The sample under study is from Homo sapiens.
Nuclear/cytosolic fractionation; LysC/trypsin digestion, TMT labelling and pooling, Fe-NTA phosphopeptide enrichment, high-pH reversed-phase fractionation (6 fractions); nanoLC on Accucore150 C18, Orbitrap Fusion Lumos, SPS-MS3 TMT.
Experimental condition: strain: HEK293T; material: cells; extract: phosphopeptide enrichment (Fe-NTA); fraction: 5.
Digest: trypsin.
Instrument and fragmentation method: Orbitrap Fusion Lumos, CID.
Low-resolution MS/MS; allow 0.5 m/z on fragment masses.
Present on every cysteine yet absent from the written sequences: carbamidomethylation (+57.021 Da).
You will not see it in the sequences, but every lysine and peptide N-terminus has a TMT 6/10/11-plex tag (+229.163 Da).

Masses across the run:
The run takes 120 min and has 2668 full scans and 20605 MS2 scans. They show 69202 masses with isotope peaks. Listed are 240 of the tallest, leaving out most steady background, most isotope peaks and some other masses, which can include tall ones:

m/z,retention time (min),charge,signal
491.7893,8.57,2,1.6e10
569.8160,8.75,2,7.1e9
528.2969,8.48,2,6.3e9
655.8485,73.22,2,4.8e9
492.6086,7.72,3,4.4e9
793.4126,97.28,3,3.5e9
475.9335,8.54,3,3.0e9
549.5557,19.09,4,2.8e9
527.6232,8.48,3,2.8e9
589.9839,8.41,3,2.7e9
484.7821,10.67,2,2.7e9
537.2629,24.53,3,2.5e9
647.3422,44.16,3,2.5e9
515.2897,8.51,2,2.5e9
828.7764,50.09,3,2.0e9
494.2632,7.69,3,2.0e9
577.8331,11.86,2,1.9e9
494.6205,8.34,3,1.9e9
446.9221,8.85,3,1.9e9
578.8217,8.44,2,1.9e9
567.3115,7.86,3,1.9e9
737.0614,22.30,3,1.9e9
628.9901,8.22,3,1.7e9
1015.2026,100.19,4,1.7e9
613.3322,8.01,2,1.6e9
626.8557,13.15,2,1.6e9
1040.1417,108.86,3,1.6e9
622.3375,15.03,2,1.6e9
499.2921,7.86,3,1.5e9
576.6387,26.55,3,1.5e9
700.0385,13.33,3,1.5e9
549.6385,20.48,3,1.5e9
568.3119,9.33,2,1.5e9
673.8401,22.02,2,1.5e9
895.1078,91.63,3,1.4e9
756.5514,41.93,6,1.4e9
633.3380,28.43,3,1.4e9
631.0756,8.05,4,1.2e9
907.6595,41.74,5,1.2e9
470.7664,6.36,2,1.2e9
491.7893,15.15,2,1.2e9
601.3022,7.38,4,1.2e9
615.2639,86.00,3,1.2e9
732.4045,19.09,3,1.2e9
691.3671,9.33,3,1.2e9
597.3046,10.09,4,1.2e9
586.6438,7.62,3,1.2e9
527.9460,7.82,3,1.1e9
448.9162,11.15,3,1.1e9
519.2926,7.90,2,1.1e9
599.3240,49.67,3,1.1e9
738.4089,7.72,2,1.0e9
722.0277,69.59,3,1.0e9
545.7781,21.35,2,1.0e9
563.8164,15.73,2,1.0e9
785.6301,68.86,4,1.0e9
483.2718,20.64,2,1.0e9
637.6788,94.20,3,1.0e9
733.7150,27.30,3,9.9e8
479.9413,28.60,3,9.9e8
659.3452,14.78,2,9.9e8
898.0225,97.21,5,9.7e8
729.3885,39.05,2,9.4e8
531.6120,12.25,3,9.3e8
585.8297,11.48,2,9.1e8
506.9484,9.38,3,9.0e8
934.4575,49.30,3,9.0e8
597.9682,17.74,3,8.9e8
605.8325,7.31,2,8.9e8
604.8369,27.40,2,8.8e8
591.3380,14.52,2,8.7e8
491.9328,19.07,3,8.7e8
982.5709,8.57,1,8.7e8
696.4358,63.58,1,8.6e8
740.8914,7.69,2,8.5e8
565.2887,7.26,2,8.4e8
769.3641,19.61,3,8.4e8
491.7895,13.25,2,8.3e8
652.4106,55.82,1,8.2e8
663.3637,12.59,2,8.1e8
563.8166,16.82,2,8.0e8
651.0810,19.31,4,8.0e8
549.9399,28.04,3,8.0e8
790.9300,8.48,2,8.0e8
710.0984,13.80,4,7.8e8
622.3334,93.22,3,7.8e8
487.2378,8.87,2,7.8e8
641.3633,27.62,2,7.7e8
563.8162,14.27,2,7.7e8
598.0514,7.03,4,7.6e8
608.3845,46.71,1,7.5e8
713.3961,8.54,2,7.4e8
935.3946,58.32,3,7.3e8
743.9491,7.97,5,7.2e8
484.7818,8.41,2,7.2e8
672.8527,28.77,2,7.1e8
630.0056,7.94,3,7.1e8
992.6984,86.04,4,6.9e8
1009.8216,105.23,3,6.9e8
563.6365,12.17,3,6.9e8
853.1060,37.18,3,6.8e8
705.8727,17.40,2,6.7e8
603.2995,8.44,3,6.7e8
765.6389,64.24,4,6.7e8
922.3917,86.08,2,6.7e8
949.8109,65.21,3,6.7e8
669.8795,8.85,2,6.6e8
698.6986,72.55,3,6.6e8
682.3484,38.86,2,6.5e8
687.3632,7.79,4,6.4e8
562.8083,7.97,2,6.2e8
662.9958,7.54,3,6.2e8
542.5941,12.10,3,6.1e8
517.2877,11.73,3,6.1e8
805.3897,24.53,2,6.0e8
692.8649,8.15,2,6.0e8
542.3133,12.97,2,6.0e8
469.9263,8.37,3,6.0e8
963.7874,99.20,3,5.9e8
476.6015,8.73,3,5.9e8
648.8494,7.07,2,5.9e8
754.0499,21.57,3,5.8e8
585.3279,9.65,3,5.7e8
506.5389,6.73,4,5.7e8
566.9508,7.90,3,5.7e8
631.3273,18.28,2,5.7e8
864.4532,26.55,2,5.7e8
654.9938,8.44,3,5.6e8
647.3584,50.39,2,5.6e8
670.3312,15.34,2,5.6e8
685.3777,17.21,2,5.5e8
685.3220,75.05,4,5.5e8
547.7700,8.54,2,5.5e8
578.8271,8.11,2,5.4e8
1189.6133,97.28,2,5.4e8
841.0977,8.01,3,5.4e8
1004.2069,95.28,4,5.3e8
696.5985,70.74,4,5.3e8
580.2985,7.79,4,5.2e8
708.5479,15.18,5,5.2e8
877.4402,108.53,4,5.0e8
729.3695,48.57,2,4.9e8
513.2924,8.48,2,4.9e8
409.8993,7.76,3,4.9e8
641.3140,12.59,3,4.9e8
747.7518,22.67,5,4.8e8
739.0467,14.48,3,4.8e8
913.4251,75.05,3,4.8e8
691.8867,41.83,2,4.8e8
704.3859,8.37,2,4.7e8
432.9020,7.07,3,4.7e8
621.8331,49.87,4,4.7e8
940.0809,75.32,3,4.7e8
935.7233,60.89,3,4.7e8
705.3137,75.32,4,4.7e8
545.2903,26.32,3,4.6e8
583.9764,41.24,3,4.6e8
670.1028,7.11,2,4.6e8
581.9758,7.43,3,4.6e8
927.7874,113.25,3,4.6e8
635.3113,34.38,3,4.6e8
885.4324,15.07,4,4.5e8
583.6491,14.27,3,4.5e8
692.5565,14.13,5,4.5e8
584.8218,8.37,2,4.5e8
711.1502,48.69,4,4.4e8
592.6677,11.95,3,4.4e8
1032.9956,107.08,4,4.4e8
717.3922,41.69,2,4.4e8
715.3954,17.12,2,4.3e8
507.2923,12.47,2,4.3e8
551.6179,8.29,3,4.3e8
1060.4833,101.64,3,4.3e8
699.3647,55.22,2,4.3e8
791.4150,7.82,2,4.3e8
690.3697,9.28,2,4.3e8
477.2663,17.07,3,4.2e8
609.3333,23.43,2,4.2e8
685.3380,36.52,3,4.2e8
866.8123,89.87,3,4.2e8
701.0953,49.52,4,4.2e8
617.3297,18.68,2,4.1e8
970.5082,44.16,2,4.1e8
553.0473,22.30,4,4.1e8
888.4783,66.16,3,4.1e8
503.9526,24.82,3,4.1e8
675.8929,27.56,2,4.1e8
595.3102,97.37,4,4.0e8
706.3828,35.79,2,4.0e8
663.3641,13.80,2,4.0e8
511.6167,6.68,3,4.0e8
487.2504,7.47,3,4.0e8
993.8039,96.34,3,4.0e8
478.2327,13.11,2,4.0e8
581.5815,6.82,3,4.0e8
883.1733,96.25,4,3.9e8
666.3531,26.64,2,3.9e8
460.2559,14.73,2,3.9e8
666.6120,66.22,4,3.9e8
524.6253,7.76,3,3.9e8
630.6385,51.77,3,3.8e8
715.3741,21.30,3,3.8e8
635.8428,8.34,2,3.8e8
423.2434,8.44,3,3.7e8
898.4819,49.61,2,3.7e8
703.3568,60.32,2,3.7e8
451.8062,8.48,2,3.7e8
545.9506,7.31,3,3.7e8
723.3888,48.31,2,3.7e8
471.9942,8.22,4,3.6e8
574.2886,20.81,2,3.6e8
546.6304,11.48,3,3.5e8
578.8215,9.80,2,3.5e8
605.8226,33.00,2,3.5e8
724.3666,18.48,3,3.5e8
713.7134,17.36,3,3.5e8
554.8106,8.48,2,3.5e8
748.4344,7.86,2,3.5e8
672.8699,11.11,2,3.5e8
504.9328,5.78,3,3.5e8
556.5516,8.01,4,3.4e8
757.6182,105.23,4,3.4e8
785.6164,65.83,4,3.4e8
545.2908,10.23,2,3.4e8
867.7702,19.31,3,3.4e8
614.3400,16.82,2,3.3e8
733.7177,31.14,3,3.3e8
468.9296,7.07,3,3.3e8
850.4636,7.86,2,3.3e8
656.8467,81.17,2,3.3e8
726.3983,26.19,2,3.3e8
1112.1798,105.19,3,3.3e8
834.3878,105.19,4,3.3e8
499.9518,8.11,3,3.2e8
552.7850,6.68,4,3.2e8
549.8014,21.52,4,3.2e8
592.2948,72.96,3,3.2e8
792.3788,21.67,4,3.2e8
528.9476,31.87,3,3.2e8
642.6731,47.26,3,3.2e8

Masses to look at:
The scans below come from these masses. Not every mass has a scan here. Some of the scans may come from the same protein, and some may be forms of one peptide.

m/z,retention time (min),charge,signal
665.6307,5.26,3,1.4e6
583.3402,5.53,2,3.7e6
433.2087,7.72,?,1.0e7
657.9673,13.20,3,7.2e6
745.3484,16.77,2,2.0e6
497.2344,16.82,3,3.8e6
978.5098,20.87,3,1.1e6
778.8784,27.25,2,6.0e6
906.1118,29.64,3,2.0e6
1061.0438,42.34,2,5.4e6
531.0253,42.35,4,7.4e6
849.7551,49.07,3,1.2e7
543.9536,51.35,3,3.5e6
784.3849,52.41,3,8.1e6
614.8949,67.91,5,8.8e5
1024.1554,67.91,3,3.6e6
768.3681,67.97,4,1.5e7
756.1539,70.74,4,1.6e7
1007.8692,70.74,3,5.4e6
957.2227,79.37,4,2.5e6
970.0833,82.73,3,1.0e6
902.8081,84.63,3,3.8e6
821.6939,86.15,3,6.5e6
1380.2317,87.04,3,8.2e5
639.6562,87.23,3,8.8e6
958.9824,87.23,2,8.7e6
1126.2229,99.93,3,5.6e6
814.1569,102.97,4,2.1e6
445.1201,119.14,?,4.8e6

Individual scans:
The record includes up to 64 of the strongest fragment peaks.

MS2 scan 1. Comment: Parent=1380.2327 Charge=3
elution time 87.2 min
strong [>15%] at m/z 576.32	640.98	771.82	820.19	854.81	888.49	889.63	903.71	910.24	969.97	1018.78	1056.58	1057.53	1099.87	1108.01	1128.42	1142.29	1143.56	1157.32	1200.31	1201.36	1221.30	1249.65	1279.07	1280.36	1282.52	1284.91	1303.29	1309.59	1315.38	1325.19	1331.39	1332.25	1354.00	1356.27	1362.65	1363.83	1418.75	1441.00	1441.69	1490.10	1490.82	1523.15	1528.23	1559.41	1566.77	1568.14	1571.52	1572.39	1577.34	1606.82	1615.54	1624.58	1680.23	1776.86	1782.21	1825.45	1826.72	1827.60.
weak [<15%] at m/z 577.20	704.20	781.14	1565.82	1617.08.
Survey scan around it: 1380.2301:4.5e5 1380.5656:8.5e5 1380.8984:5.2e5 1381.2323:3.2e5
Call: unidentified

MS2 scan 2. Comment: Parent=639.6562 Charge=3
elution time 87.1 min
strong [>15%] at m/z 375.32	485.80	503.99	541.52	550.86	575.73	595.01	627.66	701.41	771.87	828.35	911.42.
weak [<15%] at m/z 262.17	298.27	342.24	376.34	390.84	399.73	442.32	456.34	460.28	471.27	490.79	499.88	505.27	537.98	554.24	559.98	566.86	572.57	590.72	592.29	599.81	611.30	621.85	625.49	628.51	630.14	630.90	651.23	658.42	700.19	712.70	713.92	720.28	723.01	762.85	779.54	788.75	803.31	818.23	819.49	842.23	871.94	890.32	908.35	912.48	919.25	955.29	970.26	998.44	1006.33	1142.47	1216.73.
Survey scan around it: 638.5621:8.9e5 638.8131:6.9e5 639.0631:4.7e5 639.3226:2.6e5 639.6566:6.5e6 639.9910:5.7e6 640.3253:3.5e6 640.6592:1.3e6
Call: LQTEPLSTS(+79.97)FEISR (85%); alternatively LQTEPLST(+79.97)SFEISR (10%)
From: Kinesin-like protein KIF20B (KIF20B, Q96Q89)
Ions assigned (first sequence): y2 = 262.17 | y3 = 375.32 | y3 M+1 = 376.34 | b5(2+) = 399.73 | b6(2+) = 456.34 | y7(2+) = 460.28 | b2 = 471.27 | b7-H2O(2+) = 490.79 | b7(2+) = 499.88 | y4 or y8(2+) = 503.99 | b3-H2O = 554.24 | y10-H3PO4(2+) or y9(2+) = 559.98 | y10-H2O(2+) = 599.81 | y5 = 651.23 | b10-H3PO4(2+) = 658.42 | b4 = 701.41 | y6-H3PO4 = 720.28 | b11-H3PO4(2+) = 723.01 | b11-H2O(2+) = 762.85 | b11(2+) = 771.87 | y6 = 818.23 | b12-H2O(2+) = 819.49 | b12(2+) = 828.35 | b13(2+) = 871.94 | y8-H3PO4 = 908.35 | b6 = 911.42 | b6 M+1 = 912.48 | y7 = 919.25 | b7 = 998.44 | y8 = 1006.33

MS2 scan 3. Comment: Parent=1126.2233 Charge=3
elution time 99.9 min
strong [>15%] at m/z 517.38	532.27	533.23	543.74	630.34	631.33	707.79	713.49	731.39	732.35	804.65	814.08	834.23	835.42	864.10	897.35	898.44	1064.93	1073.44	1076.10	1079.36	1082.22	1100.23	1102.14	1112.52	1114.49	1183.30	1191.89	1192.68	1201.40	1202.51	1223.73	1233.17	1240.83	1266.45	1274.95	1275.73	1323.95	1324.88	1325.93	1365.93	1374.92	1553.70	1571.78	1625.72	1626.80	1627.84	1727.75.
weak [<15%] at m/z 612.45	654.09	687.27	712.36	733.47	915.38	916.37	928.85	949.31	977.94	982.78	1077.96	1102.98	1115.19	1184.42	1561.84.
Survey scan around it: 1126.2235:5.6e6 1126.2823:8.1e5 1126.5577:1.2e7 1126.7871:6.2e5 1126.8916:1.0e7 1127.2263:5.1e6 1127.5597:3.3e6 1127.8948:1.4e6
Call: TVSLTPS(+79.97)PTTQVETPDLVDHDNTSPLFR (55%); alternatively TVSLTPSPT(+79.97)TQVETPDLVDHDNTSPLFR (25%); alternatively TVSLTPSPTT(+79.97)QVETPDLVDHDNTSPLFR (10%)
From: Tyrosine-protein phosphatase non-receptor type 12 (PTPN12, Q05209)
Ions assigned (first sequence): b3 = 517.38 | y4 = 532.27 | y9(2+) = 543.74 | b4 = 630.34 | y12(2+) = 707.79 | b5 = 731.39 | b5 M+1 = 732.35 | y15(2+) = 864.10 | y16(2+) = 928.85 | y8 = 949.31 | y17(2+) = 977.94 | b18-H2O(2+) = 1079.36 | y21(2+) = 1191.89 | y10 = 1201.40 | y10 M+1 = 1202.51 | y23(2+) = 1323.95 | y14 = 1625.72

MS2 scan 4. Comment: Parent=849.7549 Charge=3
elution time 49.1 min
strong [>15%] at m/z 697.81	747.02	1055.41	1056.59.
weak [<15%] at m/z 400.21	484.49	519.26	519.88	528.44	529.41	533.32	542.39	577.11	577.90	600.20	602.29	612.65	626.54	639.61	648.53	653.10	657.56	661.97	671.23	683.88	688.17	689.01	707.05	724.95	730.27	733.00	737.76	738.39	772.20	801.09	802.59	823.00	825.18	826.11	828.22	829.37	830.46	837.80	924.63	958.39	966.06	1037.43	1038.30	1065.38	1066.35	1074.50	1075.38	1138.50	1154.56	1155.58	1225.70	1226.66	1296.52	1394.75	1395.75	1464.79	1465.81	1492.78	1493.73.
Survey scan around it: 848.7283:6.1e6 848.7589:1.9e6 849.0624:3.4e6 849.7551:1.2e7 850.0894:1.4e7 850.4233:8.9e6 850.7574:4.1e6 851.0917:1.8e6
Call: RFSQGPT(+79.97)PAAAVPEGTAAEGAPR (50%); alternatively RFS(+79.97)QGPTPAAAVPEGTAAEGAPR (45%)
From: tRNA-dihydrouridine(47) synthase [NAD(P)(+)]-like (DUS3L, Q96G46)
Ions assigned (first sequence): y4 = 400.21 | y11(2+) = 528.44 | b2 = 533.32 | b3-H2O = 602.29 | b9(2+) = 626.54 | b11-H3PO4(2+) = 648.53 | b10(2+) = 661.97 | b11(2+) or b12-H3PO4(2+) = 697.81 | y16(2+) = 733.00 | b12(2+) = 747.02 | y18-H3PO4(2+) = 823.00 | y9 = 829.37 | y9 M+1 = 830.46 | y10 = 958.39 | y11 = 1055.41 | y11 M+1 = 1056.59 | y12 = 1154.56 | y12 M+1 = 1155.58 | y13 = 1225.70 | y13 M+1 = 1226.66 | y14 = 1296.52 | b12-H3PO4 = 1394.75 | b12-H3PO4 M+1 = 1395.75 | y16 = 1464.79 | y16 M+1 = 1465.81 | b12 = 1492.78 | b12 M+1 = 1493.73

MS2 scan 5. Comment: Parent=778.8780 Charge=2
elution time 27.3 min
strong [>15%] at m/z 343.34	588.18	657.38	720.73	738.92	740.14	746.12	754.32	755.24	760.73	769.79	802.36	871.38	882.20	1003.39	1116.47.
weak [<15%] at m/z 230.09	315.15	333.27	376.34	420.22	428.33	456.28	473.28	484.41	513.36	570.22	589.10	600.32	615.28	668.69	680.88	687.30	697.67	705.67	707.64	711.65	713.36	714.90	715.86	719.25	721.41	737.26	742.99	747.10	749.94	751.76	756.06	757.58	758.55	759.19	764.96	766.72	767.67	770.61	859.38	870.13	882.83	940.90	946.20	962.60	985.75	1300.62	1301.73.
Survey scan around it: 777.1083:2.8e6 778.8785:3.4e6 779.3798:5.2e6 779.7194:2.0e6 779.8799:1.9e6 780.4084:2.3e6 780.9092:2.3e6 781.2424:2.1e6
Call: LLGSSDS(+79.97)PASASR (98%)
From: Serine/threonine-protein kinase Nek4 (NEK4, P51957)
Ions assigned: y3 = 333.27 | b1 = 343.34 | y4 = 420.22 | a2 = 428.33 | b2 = 456.28 | y5-H2O = 473.28 | b3 = 513.36 | y6-H2O = 570.22 | y6 = 588.18 | y6 M+1 = 589.10 | b4 = 600.32 | y7-H3PO4 = 657.38 | b5 = 687.30 | y7-H2O = 737.26 | y7 = 755.24 | y7 M+1 = 756.06 | p-H2O(2+) = 769.79 | b6 = 802.36 | y9-H3PO4 = 859.38 | y8 = 870.13 | b7-H3PO4 = 871.38 | y11-H3PO4 = 1003.39 | y12-H3PO4 = 1116.47

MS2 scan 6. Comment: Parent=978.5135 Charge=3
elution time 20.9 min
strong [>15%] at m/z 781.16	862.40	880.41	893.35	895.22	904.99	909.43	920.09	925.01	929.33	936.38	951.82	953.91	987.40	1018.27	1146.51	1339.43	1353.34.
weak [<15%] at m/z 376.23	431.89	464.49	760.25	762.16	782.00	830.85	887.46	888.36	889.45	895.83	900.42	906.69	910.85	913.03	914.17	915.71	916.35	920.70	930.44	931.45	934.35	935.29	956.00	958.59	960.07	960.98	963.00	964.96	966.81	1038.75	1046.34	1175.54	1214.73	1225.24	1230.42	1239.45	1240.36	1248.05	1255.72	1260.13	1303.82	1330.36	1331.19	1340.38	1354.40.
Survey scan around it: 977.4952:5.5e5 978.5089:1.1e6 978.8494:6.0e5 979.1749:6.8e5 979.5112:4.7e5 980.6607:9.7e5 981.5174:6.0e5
Call: SQVSEEEGKEVES(+79.97)DKEK (99%)
From: Protein 4.1 (EPB41, P11171)
Ions assigned: y1 = 376.23 | y3(2+) = 431.89 | b5 = 760.25 | b10(2+) = 781.16 | b11(2+) = 830.85 | y3 = 862.40 | b6 = 889.45 | b12(2+) = 895.22 | y10-H3PO4(2+) = 909.43 | y10(2+) = 958.59 | b14-H3PO4(2+) = 987.40 | b7 = 1018.27 | y5-H3PO4 = 1046.34 | y14-H3PO4(2+) = 1146.51 | y6-H3PO4 = 1175.54 | b16-H3PO4(2+) = 1230.42 | y16-H3PO4(2+) = 1260.13

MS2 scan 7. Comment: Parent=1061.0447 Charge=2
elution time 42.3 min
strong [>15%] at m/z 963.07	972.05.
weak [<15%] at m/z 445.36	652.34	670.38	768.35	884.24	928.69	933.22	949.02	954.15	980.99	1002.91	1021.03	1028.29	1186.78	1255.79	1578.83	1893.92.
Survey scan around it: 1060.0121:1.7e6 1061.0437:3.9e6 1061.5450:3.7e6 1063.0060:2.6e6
Call: IEVKEES(+79.97)PQS(+79.97)K (90%)
From: Protein 4.1 (EPB41, P11171)
Ions assigned: y2-H3PO4 = 445.36 | y4-H3PO4 = 670.38 | y4 = 768.35 | b4 = 928.69 | b6 = 1186.78 | b7-H3PO4 = 1255.79 | b9 = 1578.83

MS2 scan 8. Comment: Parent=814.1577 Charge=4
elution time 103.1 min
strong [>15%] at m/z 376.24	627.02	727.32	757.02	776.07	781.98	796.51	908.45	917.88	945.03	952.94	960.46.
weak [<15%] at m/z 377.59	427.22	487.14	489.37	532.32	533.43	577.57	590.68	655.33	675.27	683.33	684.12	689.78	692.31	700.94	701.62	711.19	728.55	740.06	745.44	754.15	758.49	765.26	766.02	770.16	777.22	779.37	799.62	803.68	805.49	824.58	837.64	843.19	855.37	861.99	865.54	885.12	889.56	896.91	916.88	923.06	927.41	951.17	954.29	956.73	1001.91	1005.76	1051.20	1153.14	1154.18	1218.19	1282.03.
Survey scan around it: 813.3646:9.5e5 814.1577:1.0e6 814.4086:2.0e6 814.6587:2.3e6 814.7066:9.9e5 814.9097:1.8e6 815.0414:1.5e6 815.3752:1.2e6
Call: AAIELPSLEVLS(+79.97)DQEEDREQCGVK (98%)
From: Eukaryotic translation initiation factor 2-alpha kinase 1 (EIF2AK1, Q9BQI3)
Ions assigned: y1 = 376.24 | y3 = 532.32 | b10(2+) = 627.02 | y4 = 692.31 | b5 = 727.32 | y10(2+) = 740.06 | y17(3+) = 781.98 | a6 = 796.51 | y13(2+) = 945.03 | b15(2+) = 952.94 | y14(2+) or y15-H3PO4(2+) = 1001.91 | y15(2+) = 1051.20 | b18(2+) = 1153.14

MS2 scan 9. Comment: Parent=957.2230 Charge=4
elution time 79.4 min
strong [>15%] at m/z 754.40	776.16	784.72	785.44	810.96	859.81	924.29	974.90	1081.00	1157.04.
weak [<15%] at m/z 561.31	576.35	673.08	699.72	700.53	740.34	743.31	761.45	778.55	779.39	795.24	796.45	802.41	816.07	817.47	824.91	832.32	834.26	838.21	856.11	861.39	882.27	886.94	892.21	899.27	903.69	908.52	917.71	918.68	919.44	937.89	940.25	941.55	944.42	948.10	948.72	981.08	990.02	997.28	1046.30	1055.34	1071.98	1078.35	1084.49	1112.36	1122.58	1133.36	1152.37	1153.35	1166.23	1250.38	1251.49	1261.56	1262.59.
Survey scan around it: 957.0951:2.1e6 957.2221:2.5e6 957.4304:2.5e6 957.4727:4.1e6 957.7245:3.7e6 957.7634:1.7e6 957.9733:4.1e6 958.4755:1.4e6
Call: SEDSIAGSGVEHST(+79.97)PDTEPGKEESWVSIK (70%); alternatively SEDSIAGSGVEHS(+79.97)TPDTEPGKEESWVSIK (25%)
From: A-kinase anchor protein 12 (AKAP12, Q02952)
Ions assigned (first sequence): b3 = 561.31 | y3 = 576.35 | b12(2+) = 699.72 | b5 = 761.45 | b14-H3PO4(2+) = 784.72 | y10(2+) = 810.96 | b6 = 832.32 | y11(2+) = 859.81 | y12(2+) = 924.29 | b16(2+) = 940.25 | b17-H3PO4(2+) = 941.55 | y15(2+) = 1081.00

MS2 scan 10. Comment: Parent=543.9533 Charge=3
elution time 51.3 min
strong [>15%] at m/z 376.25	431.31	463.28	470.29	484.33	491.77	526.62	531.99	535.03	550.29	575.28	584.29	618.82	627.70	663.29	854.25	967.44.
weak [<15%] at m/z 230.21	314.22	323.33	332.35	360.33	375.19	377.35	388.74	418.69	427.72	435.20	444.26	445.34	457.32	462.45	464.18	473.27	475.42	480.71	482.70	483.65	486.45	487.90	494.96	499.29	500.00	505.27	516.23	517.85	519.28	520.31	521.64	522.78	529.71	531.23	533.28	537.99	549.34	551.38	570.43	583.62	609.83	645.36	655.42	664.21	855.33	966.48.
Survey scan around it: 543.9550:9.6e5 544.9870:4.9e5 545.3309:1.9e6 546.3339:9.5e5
Call: ASSPS(+79.97)DIISSK (80%); alternatively ASS(+79.97)PSDIISSK (10%); alternatively AS(+79.97)SPSDIISSK (5%)
From: Zinc finger protein 608 (ZNF608, Q9ULD9)
Ions assigned (first sequence): y4(2+) = 332.35 | y1 = 376.25 | y1 M+1 = 377.35 | y5(2+) = 388.74 | b6(2+) = 427.72 | b7-H3PO4(2+) = 435.20 | y2 = 463.28 | y2 M+1 = 464.18 | y7-H3PO4(2+) = 480.71 | b7(2+) = 484.33 | b8-H3PO4(2+) = 491.77 | b8-H2O(2+) = 531.99 | y3-NH3 = 533.28 | y3 = 550.29 | y3 M+1 = 551.38 | b9-H2O(2+) = 575.28 | b9(2+) = 584.29 | b10-H2O(2+) = 618.82 | b10(2+) = 627.70 | y4-H2O = 645.36 | y4 = 663.29 | y4 M+1 = 664.21 | b6 = 854.25 | b6 M+1 = 855.33 | b7 = 967.44

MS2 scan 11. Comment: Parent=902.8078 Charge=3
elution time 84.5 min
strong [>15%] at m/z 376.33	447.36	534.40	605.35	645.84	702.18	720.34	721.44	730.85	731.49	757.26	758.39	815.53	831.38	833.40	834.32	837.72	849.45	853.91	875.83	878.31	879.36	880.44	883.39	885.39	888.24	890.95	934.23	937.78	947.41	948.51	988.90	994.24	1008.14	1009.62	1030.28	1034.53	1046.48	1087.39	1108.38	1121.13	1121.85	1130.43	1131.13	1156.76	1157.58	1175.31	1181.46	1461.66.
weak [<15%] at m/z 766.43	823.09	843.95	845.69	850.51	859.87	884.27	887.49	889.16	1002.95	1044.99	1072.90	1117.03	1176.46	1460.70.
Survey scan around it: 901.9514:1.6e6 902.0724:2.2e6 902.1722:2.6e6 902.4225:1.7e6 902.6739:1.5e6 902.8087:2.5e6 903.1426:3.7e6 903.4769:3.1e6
Call: PTS(+79.97)APAITQGQVAEGGVLDASAK (65%); alternatively PT(+79.97)SAPAITQGQVAEGGVLDASAK (30%)
From: Protein 4.1 (EPB41, P11171)
Ions assigned (first sequence): y1 = 376.33 | y2 = 447.36 | y3 = 534.40 | y4 = 605.35 | y5 = 720.34 | y5 M+1 = 721.44 | b12(2+) = 730.85 | b14(2+) = 831.38 | y6 = 833.40 | b7-H3PO4 = 849.45 | b15(2+) = 859.87 | y16(2+) = 880.44 | b16(2+) or b17-H3PO4(2+) = 888.24 | b17(2+) = 937.78 | b7 = 947.41 | b7 M+1 = 948.51 | b18(2+) = 994.24 | b19-H3PO4(2+) = 1002.95 | y9 = 1046.48 | b20(2+) = 1087.39 | b22-H3PO4(2+) = 1117.03 | b21(2+) = 1130.43 | b12 = 1460.70

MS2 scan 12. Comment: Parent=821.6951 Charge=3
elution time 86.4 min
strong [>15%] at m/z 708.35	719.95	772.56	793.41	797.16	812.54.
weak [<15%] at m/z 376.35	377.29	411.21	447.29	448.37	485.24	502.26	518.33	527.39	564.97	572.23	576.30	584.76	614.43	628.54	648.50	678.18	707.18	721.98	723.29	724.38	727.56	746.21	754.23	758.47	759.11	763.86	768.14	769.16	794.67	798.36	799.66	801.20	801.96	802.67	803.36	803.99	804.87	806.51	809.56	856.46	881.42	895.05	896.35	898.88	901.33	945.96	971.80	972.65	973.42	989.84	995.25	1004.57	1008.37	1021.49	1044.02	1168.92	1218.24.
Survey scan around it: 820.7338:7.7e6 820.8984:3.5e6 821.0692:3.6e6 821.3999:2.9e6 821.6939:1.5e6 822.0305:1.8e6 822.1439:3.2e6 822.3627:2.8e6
Call: ALASNTSFFSGCS(+79.97)PIEEEAH (90%)
From: Chromosome-associated kinesin KIF4A (KIF4A, O95239) (or a close relative)
Ions assigned: y9-H3PO4(2+) = 527.39 | b4 = 572.23 | b7-H2O = 856.46 | b8-NH3 = 1004.57 | b8 = 1021.49

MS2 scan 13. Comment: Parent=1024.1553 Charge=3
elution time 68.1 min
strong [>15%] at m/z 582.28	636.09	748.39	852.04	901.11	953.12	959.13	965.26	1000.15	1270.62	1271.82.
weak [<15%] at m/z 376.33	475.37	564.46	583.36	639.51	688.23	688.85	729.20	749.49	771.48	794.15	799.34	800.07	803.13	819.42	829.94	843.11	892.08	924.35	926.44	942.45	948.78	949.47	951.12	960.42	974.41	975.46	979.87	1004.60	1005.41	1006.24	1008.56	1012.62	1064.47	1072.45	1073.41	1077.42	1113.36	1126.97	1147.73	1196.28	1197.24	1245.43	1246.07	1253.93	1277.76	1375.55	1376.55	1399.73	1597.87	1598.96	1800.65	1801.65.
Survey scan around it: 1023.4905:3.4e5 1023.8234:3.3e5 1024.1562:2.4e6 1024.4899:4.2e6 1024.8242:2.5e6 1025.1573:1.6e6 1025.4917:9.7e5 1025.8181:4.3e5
Call: HSQPS(+79.97)PEPHS(+79.97)PTEPPAWGSSIVK (95%)
From: DENN domain-containing protein 4C (DENND4C, Q5VZ89)
Ions assigned: y1 = 376.33 | y2 = 475.37 | b3 = 582.28 | b3 M+1 = 583.36 | y10(2+) = 636.09 | b10-H3PO4(2+) = 688.23 | b5-H3PO4 = 748.39 | b5-H3PO4 M+1 = 749.49 | y13(2+) or b19(3+) = 799.34 | y6 = 819.42 | b13-H3PO4(2+) = 852.04 | b13-H2O(2+) = 892.08 | b13(2+) = 901.11 | b6-NH3 = 926.44 | y15-H2O(2+) = 942.45 | b15-H3PO4(2+) = 948.78 | b14(2+) = 949.47 | y16-H3PO4(2+) or y15(2+) = 951.12 | b7-H3PO4 = 974.41 | y16(2+) = 1000.15 | y7 = 1005.41 | y17(2+) = 1064.47 | b7 = 1072.45 | b7 M+1 = 1073.41 | b17-H3PO4(2+) = 1077.42 | y18(2+) = 1113.36 | y19-H3PO4(2+) = 1147.73 | y20-H3PO4(2+) or y19(2+) = 1196.28 | y20(2+) = 1245.43 | y10 = 1270.62 | y10 M+1 = 1271.82 | b10-H3PO4 = 1375.55 | b10-H3PO4 M+1 = 1376.55 | y11 = 1399.73 | y13 = 1597.87 | b13 = 1800.65

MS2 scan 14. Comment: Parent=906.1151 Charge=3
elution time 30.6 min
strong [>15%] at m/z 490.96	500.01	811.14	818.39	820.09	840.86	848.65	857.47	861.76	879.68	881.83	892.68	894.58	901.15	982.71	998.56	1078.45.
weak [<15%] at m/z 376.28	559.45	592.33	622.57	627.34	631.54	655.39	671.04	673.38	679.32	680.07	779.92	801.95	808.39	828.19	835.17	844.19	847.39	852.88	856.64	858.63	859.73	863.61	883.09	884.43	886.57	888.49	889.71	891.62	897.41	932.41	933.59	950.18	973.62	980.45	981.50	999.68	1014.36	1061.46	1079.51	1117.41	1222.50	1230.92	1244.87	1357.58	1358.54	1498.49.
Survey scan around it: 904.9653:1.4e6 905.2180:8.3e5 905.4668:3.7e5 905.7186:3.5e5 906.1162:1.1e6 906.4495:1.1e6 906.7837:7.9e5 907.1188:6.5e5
Call: RSSLPLDHGS(+79.97)PAQENPESEK (80%); alternatively RS(+79.97)SLPLDHGSPAQENPESEK (10%); alternatively RSS(+79.97)LPLDHGSPAQENPESEK (10%)
From: DENN domain-containing protein 4C (DENND4C, Q5VZ89)
Ions assigned (first sequence): y1 = 376.28 | b7(2+) = 500.01 | y3 = 592.33 | b10-H3PO4(2+) = 631.54 | b4-H2O = 655.39 | b4 = 673.38 | y10(2+) = 679.32 | b11-H3PO4(2+) or b10(2+) = 680.07 | b13-H3PO4(2+) = 779.92 | y13-H3PO4(2+) = 811.14 | y5 = 818.39 | b13(2+) = 828.19 | b14-H3PO4(2+) = 844.19 | y13(2+) = 859.73 | b15-H3PO4(2+) = 901.15 | y6 = 932.41 | y6 M+1 = 933.59 | b15(2+) = 950.18 | y16-H3PO4(2+) or y15(2+) = 973.62 | b7-H2O = 980.45 | b7 or b16(2+) = 998.56 | y7 = 1061.46 | y10 = 1357.58 | y10 M+1 = 1358.54

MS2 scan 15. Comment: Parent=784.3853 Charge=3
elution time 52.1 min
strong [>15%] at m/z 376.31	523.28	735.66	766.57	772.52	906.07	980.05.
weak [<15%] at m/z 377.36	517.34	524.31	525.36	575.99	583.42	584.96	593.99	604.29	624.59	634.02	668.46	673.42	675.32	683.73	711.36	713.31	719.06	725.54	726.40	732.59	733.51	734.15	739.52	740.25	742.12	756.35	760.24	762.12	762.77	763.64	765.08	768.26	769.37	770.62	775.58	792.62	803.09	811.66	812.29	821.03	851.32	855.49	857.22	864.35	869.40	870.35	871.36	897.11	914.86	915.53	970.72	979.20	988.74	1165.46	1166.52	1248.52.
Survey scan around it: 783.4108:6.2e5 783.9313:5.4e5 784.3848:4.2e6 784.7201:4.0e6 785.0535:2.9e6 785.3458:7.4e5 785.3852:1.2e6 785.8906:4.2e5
Call: SAESPTS(+79.97)PVTSETGSTFK (80%); alternatively SAESPTSPVTS(+79.97)ETGSTFK (10%)
From: A-kinase anchor protein 12 (AKAP12, Q02952)
Ions assigned (first sequence): y1 = 376.31 | y1 M+1 = 377.36 | b3 = 517.34 | y2 = 523.28 | y2 M+1 = 524.31 | y9(2+) = 593.99 | b4 = 604.29 | b10(2+) = 634.02 | y4 = 711.36 | y5 = 768.26 | y5 M+1 = 769.37 | b14-H2O(2+) or b14-NH3(2+) = 812.29 | b14(2+) = 821.03 | b15(2+) = 864.35 | y6 = 869.40 | y6 M+1 = 870.35 | b7-H3PO4 = 871.36 | b16-H2O(2+) = 906.07 | b16(2+) = 914.86 | b9 = 1165.46 | b9 M+1 = 1166.52 | b10-H2O = 1248.52

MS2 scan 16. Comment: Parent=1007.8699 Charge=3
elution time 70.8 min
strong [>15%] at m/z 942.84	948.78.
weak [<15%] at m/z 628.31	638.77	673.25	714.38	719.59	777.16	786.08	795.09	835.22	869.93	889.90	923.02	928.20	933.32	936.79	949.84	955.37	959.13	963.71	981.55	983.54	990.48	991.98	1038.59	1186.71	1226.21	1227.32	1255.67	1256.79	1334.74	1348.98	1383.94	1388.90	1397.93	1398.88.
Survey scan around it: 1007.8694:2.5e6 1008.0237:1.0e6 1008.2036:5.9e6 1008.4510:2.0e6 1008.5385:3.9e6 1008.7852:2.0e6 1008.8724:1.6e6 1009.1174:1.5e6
Call: IEVKEES(+79.97)PQS(+79.97)KAETELK (90%)
From: Protein 4.1 (EPB41, P11171)
Ions assigned: y10-H3PO4(2+) = 786.08 | y10(2+) = 835.22 | b7-H3PO4 = 1255.67 | b7-H3PO4 M+1 = 1256.79

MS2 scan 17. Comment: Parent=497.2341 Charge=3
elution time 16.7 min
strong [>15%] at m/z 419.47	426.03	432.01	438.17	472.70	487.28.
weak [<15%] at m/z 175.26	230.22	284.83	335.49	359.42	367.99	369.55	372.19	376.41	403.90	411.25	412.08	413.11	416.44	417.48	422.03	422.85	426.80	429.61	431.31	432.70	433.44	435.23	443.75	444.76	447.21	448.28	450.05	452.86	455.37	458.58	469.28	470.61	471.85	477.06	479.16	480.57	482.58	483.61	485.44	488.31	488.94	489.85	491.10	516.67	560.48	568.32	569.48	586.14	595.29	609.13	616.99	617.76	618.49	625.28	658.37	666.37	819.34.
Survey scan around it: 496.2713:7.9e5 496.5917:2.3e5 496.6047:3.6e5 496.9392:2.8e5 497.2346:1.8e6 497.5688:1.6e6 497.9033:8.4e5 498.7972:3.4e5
Call: RLS(+79.97)THS(+79.97)PFR (99%)
From: Protein 4.1 (EPB41, P11171)
Ions assigned: b4-H3PO4(2+) = 335.49 | y3 = 419.47 | y7-H3PO4(2+) = 447.21 | b5(2+) = 452.86 | b6-H3PO4(2+) or y7-H2O(2+) = 487.28 | y4 = 586.14

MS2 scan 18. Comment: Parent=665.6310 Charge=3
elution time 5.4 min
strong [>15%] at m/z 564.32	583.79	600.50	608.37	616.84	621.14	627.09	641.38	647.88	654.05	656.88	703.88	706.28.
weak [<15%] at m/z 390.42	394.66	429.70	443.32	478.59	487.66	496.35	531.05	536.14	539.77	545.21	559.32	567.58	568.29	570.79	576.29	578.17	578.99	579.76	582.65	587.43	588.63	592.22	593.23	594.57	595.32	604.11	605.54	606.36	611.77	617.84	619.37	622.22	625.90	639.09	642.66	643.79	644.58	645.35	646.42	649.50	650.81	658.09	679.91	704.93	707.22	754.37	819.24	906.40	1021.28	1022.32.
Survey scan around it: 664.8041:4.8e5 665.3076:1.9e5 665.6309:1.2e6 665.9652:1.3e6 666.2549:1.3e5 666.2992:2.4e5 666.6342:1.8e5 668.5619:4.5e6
Call: QHS(+79.97)PGSADSLSNDSQR (65%); alternatively QHSPGS(+79.97)ADSLSNDSQR (20%)
From: Protein CBFA2T2 (CBFA2T2, O43439)
Ions assigned (first sequence): b8-H3PO4(2+) = 496.35 | b9-H3PO4(2+) = 539.77 | b8(2+) = 545.21 | b3-H3PO4 = 564.32 | b9-H2O(2+) = 579.76 | y5 = 619.37 | y6 = 706.28 | y6 M+1 = 707.22 | b13-H3PO4(2+) = 754.37 | y8 = 906.40

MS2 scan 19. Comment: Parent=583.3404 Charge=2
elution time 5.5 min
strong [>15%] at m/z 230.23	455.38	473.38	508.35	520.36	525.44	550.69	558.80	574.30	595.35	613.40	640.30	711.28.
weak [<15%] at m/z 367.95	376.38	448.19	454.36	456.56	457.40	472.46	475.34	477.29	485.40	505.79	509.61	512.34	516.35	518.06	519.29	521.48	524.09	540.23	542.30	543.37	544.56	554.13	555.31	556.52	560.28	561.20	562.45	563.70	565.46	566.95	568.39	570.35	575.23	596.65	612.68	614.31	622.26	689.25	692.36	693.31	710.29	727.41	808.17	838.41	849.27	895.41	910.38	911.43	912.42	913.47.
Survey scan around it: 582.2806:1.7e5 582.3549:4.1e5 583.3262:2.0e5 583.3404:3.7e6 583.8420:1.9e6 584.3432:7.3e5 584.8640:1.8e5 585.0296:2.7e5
Call: no reliable match

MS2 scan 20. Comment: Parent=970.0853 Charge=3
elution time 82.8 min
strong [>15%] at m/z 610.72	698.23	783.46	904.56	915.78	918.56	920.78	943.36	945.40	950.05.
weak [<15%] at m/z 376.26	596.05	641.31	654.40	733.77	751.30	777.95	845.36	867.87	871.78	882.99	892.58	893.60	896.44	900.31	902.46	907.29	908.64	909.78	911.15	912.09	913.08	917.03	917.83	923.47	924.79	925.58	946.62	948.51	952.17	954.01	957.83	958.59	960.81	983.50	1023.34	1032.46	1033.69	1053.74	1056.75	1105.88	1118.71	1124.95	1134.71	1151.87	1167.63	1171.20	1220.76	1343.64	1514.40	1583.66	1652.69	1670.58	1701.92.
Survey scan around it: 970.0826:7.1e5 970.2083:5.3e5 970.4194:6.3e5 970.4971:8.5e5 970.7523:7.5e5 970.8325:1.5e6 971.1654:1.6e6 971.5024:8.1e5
Call: FNSESES(+79.97)GS(+79.97)EASSPDYFGPPAK (20%); alternatively FNS(+79.97)ESESGS(+79.97)EASSPDYFGPPAK (15%); alternatively FNSES(+79.97)ESGS(+79.97)EASSPDYFGPPAK (10%); alternatively FNS(+79.97)ESES(+79.97)GSEASSPDYFGPPAK (5%)
From: HIRA-interacting protein 3 (HIRIP3, Q9BW71), if the peptide is right
Ions assigned (first sequence): y1 = 376.26 | y9(2+) = 610.72 | y4 = 641.31 | y10(2+) = 654.40 | y5 = 698.23 | y12(2+) = 733.77 | y6 = 845.36 | b14(2+) = 893.60 | y15(2+) = 909.78 | b6 = 923.47 | b16-H3PO4(2+) = 983.50 | b16-H2O(2+) = 1023.34 | b16(2+) = 1032.46 | b17-H3PO4(2+) = 1056.75 | b17(2+) = 1105.88 | b18(2+) = 1134.71 | y9 = 1220.76 | b11 = 1514.40 | b13-H2O = 1670.58

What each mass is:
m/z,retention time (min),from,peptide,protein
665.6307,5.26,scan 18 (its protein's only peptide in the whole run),QHS(+79.97)PGSADSLSNDSQR (site uncertain),CBFA2T2 (rests on one peptide)
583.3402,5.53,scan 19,unknown,-
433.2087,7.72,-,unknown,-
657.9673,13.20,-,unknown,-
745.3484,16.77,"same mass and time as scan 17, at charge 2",RLS(+79.97)THS(+79.97)PFR,EPB41
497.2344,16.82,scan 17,RLS(+79.97)THS(+79.97)PFR,EPB41
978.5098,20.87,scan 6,SQVSEEEGKEVES(+79.97)DKEK,EPB41
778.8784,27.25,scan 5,LLGSSDS(+79.97)PASASR,NEK4
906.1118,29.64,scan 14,RSSLPLDHGS(+79.97)PAQENPESEK (site uncertain),DENND4C
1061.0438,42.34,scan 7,IEVKEES(+79.97)PQS(+79.97)K,EPB41
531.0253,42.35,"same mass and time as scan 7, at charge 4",IEVKEES(+79.97)PQS(+79.97)K,EPB41
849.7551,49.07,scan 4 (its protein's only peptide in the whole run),RFSQGPT(+79.97)PAAAVPEGTAAEGAPR (site uncertain),DUS3L (rests on one peptide)
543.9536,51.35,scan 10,ASSPS(+79.97)DIISSK (site uncertain),ZNF608
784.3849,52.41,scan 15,SAESPTS(+79.97)PVTSETGSTFK (site uncertain),AKAP12
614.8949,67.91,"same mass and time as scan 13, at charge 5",HSQPS(+79.97)PEPHS(+79.97)PTEPPAWGSSIVK,DENND4C
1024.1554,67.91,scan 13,HSQPS(+79.97)PEPHS(+79.97)PTEPPAWGSSIVK,DENND4C
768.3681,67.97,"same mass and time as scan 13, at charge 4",HSQPS(+79.97)PEPHS(+79.97)PTEPPAWGSSIVK,DENND4C
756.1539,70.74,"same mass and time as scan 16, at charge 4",IEVKEES(+79.97)PQS(+79.97)KAETELK,EPB41
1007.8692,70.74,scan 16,IEVKEES(+79.97)PQS(+79.97)KAETELK,EPB41
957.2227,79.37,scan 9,SEDSIAGSGVEHST(+79.97)PDTEPGKEESWVSIK (site uncertain),AKAP12
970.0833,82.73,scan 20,FNSESES(+79.97)GS(+79.97)EASSPDYFGPPAK (only a guess),"HIRIP3, if the peptide is right"
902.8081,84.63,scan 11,PTS(+79.97)APAITQGQVAEGGVLDASAK (site uncertain),EPB41
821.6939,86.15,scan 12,ALASNTSFFSGCS(+79.97)PIEEEAH,KIF4A (or a close relative)
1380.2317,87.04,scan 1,unknown,-
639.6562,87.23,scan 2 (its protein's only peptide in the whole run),LQTEPLSTS(+79.97)FEISR (site uncertain),KIF20B (rests on one peptide)
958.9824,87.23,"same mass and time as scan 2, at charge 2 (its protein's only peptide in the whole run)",LQTEPLSTS(+79.97)FEISR (site uncertain),KIF20B (rests on one peptide)
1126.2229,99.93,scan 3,TVSLTPS(+79.97)PTTQVETPDLVDHDNTSPLFR (site uncertain),PTPN12
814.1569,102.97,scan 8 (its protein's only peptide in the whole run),AAIELPSLEVLS(+79.97)DQEEDREQCGVK,EIF2AK1 (rests on one peptide)
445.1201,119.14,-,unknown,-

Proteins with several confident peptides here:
- Scans 6, 7, 11, 16 and 17: 5 peptides of Protein 4.1 (EPB41, P11171). These scans cover residues 92-108, 182-198, 558-580 and 707-715 of its 864 residues.
- Scans 9 and 15: 2 peptides of A-kinase anchor protein 12 (AKAP12, Q02952). These scans cover residues 280-297 and 780-808 of its 1782 residues.
- Scans 13 and 14: 2 peptides of DENN domain-containing protein 4C (DENND4C, Q5VZ89). These scans cover residues 964-986 and 1276-1295 of its 1909 residues.